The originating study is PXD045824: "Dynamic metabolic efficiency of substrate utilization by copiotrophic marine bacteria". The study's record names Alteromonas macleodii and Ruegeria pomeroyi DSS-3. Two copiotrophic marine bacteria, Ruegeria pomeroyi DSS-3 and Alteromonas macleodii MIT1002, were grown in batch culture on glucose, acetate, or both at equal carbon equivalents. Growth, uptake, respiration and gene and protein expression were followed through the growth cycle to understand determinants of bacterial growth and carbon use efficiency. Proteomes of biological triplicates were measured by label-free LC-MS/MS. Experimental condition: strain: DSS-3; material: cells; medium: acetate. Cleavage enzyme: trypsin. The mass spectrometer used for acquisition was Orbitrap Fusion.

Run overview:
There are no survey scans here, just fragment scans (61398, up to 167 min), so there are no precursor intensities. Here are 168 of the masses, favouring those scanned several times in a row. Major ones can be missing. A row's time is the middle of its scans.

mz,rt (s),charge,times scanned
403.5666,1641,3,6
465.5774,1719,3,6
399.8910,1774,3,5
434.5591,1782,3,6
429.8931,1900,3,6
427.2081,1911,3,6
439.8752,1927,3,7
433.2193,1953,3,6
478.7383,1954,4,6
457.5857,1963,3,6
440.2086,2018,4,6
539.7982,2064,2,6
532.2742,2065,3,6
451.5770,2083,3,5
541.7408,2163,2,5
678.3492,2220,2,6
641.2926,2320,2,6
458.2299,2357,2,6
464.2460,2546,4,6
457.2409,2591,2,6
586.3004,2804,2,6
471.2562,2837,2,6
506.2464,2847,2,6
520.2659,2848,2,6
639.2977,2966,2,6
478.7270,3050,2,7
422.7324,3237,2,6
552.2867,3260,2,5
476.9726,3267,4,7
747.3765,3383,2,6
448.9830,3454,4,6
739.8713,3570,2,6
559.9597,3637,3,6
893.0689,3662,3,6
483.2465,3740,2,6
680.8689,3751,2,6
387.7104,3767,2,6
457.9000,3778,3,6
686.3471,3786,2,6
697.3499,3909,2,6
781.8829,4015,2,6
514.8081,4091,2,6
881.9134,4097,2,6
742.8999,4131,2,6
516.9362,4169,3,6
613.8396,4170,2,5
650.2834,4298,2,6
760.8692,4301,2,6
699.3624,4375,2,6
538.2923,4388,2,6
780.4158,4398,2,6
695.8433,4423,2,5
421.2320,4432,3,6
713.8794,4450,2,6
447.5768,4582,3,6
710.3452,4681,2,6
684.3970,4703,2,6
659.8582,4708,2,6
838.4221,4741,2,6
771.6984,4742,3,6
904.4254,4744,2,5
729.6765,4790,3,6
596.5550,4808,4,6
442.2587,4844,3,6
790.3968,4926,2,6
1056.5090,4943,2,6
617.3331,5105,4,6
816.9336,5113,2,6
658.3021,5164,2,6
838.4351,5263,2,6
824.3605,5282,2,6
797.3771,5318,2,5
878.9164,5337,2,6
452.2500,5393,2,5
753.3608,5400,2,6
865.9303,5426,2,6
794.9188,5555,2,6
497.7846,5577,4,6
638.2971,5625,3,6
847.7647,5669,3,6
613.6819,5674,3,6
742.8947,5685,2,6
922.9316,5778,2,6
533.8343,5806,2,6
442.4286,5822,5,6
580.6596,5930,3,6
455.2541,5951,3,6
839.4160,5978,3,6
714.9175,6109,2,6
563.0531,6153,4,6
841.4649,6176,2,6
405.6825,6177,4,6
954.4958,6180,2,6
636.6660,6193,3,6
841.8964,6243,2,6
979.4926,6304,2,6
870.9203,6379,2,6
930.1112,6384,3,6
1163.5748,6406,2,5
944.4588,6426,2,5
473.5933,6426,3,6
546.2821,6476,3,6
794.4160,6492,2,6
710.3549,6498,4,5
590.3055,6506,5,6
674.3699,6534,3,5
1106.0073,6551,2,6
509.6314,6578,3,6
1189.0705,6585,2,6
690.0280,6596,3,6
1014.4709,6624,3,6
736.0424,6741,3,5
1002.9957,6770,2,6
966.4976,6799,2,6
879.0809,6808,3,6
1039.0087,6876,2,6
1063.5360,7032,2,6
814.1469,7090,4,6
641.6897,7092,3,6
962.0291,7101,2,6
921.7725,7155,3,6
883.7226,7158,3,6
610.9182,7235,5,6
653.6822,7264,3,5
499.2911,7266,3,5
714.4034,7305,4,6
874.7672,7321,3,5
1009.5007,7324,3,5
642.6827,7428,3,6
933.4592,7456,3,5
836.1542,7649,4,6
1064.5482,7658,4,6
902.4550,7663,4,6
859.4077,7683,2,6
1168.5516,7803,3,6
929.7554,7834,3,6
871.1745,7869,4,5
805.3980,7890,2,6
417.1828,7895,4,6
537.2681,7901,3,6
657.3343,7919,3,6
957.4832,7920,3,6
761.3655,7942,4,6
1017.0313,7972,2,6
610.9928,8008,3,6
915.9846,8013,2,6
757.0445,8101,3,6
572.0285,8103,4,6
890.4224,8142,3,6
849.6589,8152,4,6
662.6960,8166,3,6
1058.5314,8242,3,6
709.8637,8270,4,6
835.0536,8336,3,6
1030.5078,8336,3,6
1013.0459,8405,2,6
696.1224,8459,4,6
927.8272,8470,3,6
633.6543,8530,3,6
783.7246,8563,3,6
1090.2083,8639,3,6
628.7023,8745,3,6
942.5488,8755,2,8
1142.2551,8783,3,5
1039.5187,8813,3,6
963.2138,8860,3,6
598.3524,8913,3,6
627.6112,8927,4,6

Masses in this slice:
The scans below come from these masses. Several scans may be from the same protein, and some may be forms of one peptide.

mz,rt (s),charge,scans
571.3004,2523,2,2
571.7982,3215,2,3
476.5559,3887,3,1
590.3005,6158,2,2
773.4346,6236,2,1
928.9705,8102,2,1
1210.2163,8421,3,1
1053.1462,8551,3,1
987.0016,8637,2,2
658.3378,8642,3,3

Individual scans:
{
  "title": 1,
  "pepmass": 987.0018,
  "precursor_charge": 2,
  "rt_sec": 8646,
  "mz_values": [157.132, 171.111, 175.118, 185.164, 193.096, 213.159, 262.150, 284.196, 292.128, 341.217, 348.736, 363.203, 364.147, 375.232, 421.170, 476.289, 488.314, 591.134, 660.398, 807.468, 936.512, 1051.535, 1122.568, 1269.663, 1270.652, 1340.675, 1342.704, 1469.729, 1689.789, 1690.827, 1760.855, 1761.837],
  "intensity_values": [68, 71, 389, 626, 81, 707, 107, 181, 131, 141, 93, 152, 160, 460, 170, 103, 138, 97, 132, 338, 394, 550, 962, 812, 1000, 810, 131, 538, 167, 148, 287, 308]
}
First choice: IVAGYEAFADEFATILSR
Assignment confidence: very high, 99%
Annotation:
internal VA	171.111
y1	175.118
a2	185.164
b2	213.159
y2	262.150
b3	284.196
internal AGY	292.128
b4	341.217
internal YEA	364.147
y3	375.232
internal AGYE	421.170
y4	488.314
y6	660.398
y7	807.468
y8	936.512
y9	1051.535
y10	1122.568
y12	1340.675
y13	1469.729
y15	1689.789
y16	1760.855

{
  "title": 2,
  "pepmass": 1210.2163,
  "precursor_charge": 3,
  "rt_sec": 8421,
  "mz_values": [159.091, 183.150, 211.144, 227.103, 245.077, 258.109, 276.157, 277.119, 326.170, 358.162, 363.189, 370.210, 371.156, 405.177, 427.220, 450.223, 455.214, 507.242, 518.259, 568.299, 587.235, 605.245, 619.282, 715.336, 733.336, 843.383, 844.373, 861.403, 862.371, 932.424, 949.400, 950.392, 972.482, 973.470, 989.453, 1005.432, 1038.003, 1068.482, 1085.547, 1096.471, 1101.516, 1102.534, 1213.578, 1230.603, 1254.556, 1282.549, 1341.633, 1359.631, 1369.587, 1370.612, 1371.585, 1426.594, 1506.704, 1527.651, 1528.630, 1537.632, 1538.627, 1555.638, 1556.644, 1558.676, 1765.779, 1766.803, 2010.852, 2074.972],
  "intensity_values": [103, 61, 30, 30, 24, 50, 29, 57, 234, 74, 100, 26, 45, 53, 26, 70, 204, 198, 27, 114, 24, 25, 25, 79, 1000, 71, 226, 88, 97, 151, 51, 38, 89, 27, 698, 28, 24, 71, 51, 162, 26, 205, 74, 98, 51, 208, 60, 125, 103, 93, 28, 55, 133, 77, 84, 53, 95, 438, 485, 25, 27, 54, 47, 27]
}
First choice: EADRFDQSFWSGEPLDELFEQIGAQPEGSSEK
Assignment confidence: very high, 99%
Annotation:
W immonium	159.091
internal PL-CO	183.150
internal PL	211.144
internal EP	227.103
internal DE	245.077
internal EQ	258.109
y2	276.157
internal FE	277.119
internal PLD	326.170
y7-H2O^2	358.162
y3	363.189
internal QIGA	370.210
internal SGEP	371.156
internal FEQ	405.177
y4	450.223
internal EPLD	455.214
y5	507.242
internal LFEQ	518.259
internal PLDEL	568.299
internal PEGSSE	587.235
b5	619.282
y7-H2O	715.336
y7	733.336
y8-H2O	843.383
b7-H2O	844.373
y8	861.403
b7	862.371
y9	932.424
b8	949.400
y10	989.453
b17^2	1005.432
b9	1096.471
y11	1102.534
y12-NH3	1213.578
y12	1230.603
a10	1254.556
b10	1282.549
y13-H2O	1341.633
y13	1359.631
b11	1369.587
b12	1426.594
y14	1506.704
a13	1527.651
b13-H2O	1537.632
b13-NH3	1538.627
b13	1555.638
b13+i	1556.644
b15	1765.779

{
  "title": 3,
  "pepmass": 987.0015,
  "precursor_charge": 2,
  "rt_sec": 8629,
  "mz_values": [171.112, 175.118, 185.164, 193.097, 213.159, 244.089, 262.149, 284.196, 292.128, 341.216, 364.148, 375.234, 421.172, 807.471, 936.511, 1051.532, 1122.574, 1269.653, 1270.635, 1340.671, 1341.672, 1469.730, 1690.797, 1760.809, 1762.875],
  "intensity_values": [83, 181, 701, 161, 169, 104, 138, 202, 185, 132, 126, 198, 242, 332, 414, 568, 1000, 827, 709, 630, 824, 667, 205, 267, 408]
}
Same precursor as scan 1 and at about the same time. Recurring here: scan 1's y2, y3, y7, y8, y9, y10, y12 and y13.
First choice: IVAGYEAFADEFATILSR
Assignment confidence: very high, 99%
Annotation:
internal VA	171.112
y1	175.118
a2	185.164
b2	213.159
y2	262.149
b3	284.196
internal AGY	292.128
b4	341.216
internal YEA	364.148
y3	375.234
internal AGYE	421.172
y7	807.471
y8	936.511
y9	1051.532
y10	1122.574
y11	1269.653
y12	1340.671
y12+i	1341.672
y13	1469.730

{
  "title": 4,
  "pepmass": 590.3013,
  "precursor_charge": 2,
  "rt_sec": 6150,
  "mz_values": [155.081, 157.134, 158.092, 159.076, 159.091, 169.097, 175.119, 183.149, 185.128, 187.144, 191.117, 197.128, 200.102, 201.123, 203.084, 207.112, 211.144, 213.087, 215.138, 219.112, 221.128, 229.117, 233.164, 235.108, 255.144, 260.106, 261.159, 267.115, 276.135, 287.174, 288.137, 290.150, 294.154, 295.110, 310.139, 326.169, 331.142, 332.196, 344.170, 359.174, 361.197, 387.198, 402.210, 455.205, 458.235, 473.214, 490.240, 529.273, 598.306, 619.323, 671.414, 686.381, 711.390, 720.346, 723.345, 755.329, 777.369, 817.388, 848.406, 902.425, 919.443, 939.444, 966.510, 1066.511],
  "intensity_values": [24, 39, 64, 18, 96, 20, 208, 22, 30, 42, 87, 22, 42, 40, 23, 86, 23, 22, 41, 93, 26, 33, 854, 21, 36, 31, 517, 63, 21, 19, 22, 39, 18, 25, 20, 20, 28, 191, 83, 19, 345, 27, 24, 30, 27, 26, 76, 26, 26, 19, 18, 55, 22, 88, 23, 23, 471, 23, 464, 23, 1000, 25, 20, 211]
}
First choice: IFAAGMVEWR
Assignment confidence: very high, 99%
Annotation:
y1-NH3	158.092
W immonium	159.091
y1	175.119
internal FA-CO	191.117
internal AAG	200.102
internal VE-CO	201.123
internal FA	219.112
internal VE	229.117
a2	233.164
internal AGM	260.106
b2	261.159
internal GMV	288.137
internal FAA	290.150
internal AAGM	331.142
b3	332.196
y2-NH3	344.170
internal AGMV	359.174
y2	361.197
y3-NH3	473.214
y3	490.240
y5	720.346
y6	777.369
y7	848.406
y8-NH3	902.425
y8	919.443
y9	1066.511

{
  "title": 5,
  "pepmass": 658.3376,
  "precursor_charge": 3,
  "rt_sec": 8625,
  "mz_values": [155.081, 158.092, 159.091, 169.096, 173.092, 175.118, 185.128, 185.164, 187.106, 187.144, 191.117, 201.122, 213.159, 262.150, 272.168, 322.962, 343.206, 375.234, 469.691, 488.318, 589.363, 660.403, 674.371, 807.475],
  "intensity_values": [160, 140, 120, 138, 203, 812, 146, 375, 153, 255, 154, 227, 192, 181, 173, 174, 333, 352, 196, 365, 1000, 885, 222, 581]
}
Same neutral mass as scan 1, at another charge and at about the same time. Recurring here: that scan's b2, y1, y2, y3, y4, y6 and y7.
First choice: IVAGYEAFADEFATILSR
Assignment confidence: high, 90%
Annotation:
internal AT-H2O	155.081
y1-NH3	158.092
internal AT	173.092
y1	175.118
a2	185.164
internal LS	201.122
b2	213.159
y2	262.150
y3	375.234
y4	488.318
y5	589.363
y6	660.403
y7	807.475

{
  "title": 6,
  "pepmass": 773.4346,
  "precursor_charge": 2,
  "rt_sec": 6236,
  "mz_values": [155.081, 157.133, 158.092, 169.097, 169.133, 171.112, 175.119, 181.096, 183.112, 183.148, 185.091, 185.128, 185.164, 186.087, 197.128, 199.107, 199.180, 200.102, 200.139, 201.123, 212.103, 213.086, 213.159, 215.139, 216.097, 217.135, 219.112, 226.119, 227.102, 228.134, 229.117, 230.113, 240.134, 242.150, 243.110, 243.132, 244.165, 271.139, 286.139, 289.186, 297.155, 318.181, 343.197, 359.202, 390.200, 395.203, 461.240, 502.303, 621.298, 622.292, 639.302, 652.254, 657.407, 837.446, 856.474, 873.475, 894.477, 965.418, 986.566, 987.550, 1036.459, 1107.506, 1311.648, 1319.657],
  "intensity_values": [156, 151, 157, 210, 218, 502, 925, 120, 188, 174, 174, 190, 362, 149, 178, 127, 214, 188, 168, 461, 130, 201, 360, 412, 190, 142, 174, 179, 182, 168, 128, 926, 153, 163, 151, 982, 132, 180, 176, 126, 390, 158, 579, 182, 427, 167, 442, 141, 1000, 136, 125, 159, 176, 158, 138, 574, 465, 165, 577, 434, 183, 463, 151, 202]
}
First choice: LEFAVIGNTVNVAAK
Assignment confidence: very high, 99%
Annotation:
y2-H2O	200.139
y2-NH3	201.123
a2	215.139
internal VAA	242.150
b2	243.132
y3	289.186
internal FAV	318.181
y7-NH3^2	343.197
b3	390.200
b4	461.240
y5	502.303
y9	873.475
y10	986.566

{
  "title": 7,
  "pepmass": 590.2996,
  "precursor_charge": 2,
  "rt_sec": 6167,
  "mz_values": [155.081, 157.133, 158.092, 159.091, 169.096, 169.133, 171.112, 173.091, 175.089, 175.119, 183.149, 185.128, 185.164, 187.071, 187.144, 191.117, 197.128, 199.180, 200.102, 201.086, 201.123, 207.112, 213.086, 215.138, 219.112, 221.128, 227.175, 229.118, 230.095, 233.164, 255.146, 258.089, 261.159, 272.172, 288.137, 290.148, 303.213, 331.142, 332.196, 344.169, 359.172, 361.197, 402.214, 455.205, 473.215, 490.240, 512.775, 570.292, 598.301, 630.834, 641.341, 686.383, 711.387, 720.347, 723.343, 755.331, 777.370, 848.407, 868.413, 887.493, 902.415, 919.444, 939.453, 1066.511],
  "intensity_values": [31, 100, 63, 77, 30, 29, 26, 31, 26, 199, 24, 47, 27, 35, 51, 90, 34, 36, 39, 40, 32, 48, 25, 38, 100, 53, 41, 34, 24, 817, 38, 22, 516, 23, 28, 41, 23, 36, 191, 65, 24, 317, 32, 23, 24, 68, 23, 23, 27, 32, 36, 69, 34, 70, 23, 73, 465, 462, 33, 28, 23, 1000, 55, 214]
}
The same precursor as scan 4 and at about the same time. Shared peaks include scan 4's y1, y2, y3, y5, y6, y7, y8 and y9.
First choice: IFAAGMVEWR
Assignment confidence: very high, 99%
Annotation:
y1-NH3	158.092
W immonium	159.091
y1	175.119
internal FA-CO	191.117
internal AAG	200.102
internal VE-CO	201.123
internal FA	219.112
internal VE	229.118
a2	233.164
b2	261.159
internal GMV	288.137
internal FAA	290.148
internal AAGM	331.142
b3	332.196
y2-NH3	344.169
internal AGMV	359.172
y2	361.197
y3-NH3	473.215
y3	490.240
y5	720.347
y6	777.370
y7	848.407
y8-NH3	902.415
y8	919.444
y9	1066.511

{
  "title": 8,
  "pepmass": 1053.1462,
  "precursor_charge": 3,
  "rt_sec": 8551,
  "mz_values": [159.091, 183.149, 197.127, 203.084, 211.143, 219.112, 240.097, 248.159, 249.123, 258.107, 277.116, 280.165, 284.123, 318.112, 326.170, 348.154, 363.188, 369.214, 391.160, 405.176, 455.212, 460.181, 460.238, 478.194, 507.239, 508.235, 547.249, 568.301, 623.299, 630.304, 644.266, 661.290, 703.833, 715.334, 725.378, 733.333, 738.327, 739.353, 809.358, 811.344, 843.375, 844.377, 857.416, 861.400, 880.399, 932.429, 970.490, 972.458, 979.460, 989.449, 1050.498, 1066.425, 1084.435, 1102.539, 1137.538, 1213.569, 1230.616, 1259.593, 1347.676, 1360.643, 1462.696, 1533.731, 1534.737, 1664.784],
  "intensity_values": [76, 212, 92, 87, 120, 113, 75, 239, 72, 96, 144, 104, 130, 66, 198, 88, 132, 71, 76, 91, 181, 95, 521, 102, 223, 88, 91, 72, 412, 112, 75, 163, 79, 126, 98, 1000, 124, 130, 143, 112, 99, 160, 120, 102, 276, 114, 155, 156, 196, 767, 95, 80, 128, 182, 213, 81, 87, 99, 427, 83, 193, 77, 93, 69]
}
Relative to scan 2, the neutral mass is about 471.21 Da lighter. Shared peaks include scan 2's y3, y5, y7, y8, y9, y10, y11 and y12. Shifted by that mass: that scan's b7 to 391.160 (b3 here), b8 to 478.194 (b4 here), b10 to 811.344 (b6 here), b13 to 1084.435 (b9 here).
First choice: FDQSFWSGEPLDELFEQIGAQPEGSSEK
Assignment confidence: high, 90%
Annotation:
W immonium	159.091
internal GEP	284.123
internal PLD	326.170
y3	363.188
b3	391.160
internal FEQ	405.176
internal EPLD	455.212
b4-H2O	460.181
b4	478.194
y5	507.239
internal PLDEL	568.301
y7-H2O	715.334
y7	733.333
b6	811.344
y8-H2O	843.375
y8-NH3	844.377
y8	861.400
y9	932.429
y10	989.449
b9-H2O	1066.425
b9	1084.435
y11	1102.539
y12-NH3	1213.569
y12	1230.616

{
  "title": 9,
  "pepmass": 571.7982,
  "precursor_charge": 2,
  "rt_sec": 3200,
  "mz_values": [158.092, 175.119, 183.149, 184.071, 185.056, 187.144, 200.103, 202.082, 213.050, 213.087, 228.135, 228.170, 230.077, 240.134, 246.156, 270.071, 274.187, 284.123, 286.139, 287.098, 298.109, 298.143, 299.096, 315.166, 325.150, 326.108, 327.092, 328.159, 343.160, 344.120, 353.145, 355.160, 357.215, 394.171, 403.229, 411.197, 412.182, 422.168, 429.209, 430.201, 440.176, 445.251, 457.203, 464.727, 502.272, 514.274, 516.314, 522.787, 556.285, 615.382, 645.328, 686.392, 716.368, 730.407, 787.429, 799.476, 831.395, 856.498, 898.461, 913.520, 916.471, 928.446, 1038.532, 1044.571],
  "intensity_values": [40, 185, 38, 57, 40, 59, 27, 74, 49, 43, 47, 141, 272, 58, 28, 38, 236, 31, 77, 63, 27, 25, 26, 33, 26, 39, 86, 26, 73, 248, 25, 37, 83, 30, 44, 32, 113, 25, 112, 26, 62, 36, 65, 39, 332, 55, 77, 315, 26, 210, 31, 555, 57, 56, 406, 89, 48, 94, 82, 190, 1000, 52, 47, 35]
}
First choice: NDGGLIAGAQAR
Assignment confidence: very high, 99%
Annotation:
y1-NH3	158.092
y1	175.119
internal AGA	200.103
a2	202.082
b2-NH3	213.050
internal GGL	228.135
b2	230.077
y2	246.156
b3-NH3	270.071
b3	287.098
b4-H2O	326.108
b4-NH3	327.092
internal AGAQ	328.159
internal DGGL	343.160
b4	344.120
a5	429.209
b5-NH3	440.176
y4	445.251
b5	457.203
y5	502.272
y6-NH3	556.285
y7	686.392
y8	799.476
y9	856.498
y10	913.520
Probable second peptide in the scan: VKEGDVIEVR, charge 2, m/z 572.32; its peaks: b2 228.170, y2 274.187, b3 357.215, y3 403.229, y4 516.314, y5 615.382, y6 730.407, y7 787.429, y8 916.471, y9 1044.571

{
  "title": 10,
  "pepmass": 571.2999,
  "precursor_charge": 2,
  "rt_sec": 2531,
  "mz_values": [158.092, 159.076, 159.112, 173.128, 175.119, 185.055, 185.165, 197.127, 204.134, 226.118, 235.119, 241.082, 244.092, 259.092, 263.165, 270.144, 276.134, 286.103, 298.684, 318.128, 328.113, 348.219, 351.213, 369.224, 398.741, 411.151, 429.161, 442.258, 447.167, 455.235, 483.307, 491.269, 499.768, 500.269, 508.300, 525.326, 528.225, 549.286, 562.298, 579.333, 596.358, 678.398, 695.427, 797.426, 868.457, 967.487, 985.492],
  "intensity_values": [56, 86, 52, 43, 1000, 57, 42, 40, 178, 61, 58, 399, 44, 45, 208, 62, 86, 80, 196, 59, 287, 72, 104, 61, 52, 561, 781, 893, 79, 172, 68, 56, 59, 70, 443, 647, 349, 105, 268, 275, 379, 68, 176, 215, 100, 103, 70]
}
First choice: [+42.0106]-TDSTVAPPRR
Assignment confidence: very high, 99%
Annotation:
y1-NH3	158.092
y1	175.119
b2-H2O	241.082
b2	259.092
y5^2	298.684
a3	318.128
b3-H2O	328.113
y6^2	348.219
internal PPR	351.213
y7^2	398.741
b4-H2O	429.161
y8^2	442.258
b4	447.167
y9^2	499.768
y9^2+i	500.269
y4-NH3	508.300
y4	525.326
b5-H2O	528.225
precursor-H2O^2	562.298
y5-NH3	579.333
y5	596.358
y6-NH3	678.398
y6	695.427
b9	967.487

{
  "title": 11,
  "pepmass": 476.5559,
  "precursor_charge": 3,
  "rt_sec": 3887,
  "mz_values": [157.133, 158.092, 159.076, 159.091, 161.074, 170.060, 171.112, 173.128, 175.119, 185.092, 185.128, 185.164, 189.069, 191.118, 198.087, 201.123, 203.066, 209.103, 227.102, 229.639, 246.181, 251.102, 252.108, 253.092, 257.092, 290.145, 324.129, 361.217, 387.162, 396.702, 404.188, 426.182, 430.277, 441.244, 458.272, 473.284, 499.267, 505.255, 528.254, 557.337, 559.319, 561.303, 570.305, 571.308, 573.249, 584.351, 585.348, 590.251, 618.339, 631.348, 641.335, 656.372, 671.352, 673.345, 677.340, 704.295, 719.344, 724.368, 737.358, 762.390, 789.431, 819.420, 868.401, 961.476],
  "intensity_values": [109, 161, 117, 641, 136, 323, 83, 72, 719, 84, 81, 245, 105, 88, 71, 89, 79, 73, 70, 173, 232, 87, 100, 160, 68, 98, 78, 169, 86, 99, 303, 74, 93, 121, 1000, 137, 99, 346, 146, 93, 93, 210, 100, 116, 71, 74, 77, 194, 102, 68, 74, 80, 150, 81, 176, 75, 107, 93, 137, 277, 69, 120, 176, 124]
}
First choice: no confident match

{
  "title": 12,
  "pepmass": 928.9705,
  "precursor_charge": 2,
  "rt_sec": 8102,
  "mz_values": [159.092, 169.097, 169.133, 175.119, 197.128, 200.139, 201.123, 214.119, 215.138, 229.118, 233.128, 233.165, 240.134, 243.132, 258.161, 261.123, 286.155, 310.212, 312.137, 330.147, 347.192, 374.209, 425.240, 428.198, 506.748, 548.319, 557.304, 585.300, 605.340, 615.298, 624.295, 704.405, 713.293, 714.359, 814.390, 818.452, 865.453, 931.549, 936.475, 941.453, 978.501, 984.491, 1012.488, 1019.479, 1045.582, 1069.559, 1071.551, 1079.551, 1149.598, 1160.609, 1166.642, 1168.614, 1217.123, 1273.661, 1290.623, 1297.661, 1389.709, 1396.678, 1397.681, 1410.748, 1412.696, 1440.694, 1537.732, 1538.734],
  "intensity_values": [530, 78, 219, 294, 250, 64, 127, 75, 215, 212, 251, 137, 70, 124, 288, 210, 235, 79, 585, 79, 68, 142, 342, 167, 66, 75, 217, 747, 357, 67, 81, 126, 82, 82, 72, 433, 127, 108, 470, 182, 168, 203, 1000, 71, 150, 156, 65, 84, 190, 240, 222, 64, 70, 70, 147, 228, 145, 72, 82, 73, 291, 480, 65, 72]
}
First choice: RDEAIPGMAAPMTVWVL
Assignment confidence: high, 90%
Annotation:
W immonium	159.092
internal AAP	240.134
internal PMT-H2O	312.137
internal PMT	330.147
internal PGMAA	428.198
b10^2	506.748
a5	557.304
b5	585.300
internal PMTVW	615.298
b9	941.453
a10	984.491
b10	1012.488
a14	1412.696
b14	1440.694

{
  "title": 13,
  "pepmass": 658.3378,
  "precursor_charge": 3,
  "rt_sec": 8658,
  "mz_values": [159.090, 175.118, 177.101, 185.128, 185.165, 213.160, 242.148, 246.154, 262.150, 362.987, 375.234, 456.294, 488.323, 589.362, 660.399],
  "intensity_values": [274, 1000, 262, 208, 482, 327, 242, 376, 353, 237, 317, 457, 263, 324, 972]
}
Same precursor as scan 5. Shared peaks include scan 5's b2, y1, y2, y3, y4, y5 and y6.
First choice: IVAGYEAFADEFATILSR
Assignment confidence: high, 90%
Annotation:
y1	175.118
a2	185.165
b2	213.160
y2	262.150
y3	375.234
y4	488.323
y5	589.362
y6	660.399

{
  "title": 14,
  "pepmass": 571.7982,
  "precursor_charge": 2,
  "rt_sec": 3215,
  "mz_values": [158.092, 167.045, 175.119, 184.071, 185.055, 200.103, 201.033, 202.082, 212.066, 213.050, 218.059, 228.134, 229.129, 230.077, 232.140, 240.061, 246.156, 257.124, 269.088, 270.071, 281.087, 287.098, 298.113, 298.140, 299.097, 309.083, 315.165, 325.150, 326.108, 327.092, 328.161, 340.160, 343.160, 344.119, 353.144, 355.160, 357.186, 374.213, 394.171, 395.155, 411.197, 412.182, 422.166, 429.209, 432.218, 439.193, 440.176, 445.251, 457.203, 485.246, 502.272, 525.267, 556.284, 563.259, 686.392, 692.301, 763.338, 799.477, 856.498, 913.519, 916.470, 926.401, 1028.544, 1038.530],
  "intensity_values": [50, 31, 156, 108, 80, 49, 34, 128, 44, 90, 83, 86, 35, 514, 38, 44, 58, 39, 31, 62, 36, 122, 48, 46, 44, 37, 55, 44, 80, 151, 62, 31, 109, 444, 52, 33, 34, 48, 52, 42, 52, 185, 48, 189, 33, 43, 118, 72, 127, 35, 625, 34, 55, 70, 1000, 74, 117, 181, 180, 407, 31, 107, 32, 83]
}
The same precursor as scan 9 and at about the same time. Recurring here: that scan's y1, y2, y4, y5, y7, y8, y9 and y10.
First choice: NDGGLIAGAQAR
Assignment confidence: very high, 99%
Annotation:
y1-NH3	158.092
y1	175.119
internal AQ	200.103
a2	202.082
b2-H2O	212.066
b2-NH3	213.050
internal GGL	228.134
y2-NH3	229.129
b2	230.077
y2	246.156
internal GAQ	257.124
b3-H2O	269.088
b3-NH3	270.071
b3	287.098
b4-H2O	326.108
b4-NH3	327.092
internal AGAQ	328.161
internal DGGL	343.160
b4	344.119
y3-NH3	357.186
y3	374.213
a5	429.209
b5-H2O	439.193
b5-NH3	440.176
y4	445.251
b5	457.203
y5-NH3	485.246
y5	502.272
y6-NH3	556.284
y7	686.392
y8	799.477
y9	856.498
y10	913.519
y11	1028.544

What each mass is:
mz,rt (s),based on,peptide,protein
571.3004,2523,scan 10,[+42.0106]-TDSTVAPPRR,Adenylate/guanylate cyclase (Q5LMW2)
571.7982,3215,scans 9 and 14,NDGGLIAGAQAR,tolQ
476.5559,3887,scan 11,not assigned,-
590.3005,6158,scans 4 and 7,IFAAGMVEWR,tolQ
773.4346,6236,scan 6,LEFAVIGNTVNVAAK,Adenylate/guanylate cyclase (Q5LMW2)
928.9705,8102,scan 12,RDEAIPGMAAPMTVWVL,Adenylate/guanylate cyclase (Q5LMW2)
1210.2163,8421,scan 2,EADRFDQSFWSGEPLDELFEQIGAQPEGSSEK,tolQ
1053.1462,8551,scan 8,FDQSFWSGEPLDELFEQIGAQPEGSSEK,tolQ
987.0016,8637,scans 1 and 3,IVAGYEAFADEFATILSR,tolQ
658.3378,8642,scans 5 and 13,IVAGYEAFADEFATILSR,tolQ

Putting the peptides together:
- Scans 1, 2, 3, 4, 5, 7, 8, 9, 13 and 14: 5 peptides of Tol-Pal system protein TolQ (tolQ, Q5LNU1). These scans cover residues 58-99, 104-115 and 210-227 of its 231 residues.
- Scans 6, 10 and 12: 3 peptides of Adenylate/guanylate cyclase (SPO3450, Q5LMW2). These scans cover residues 2-11, 390-404 and 442-458 of its 458 residues.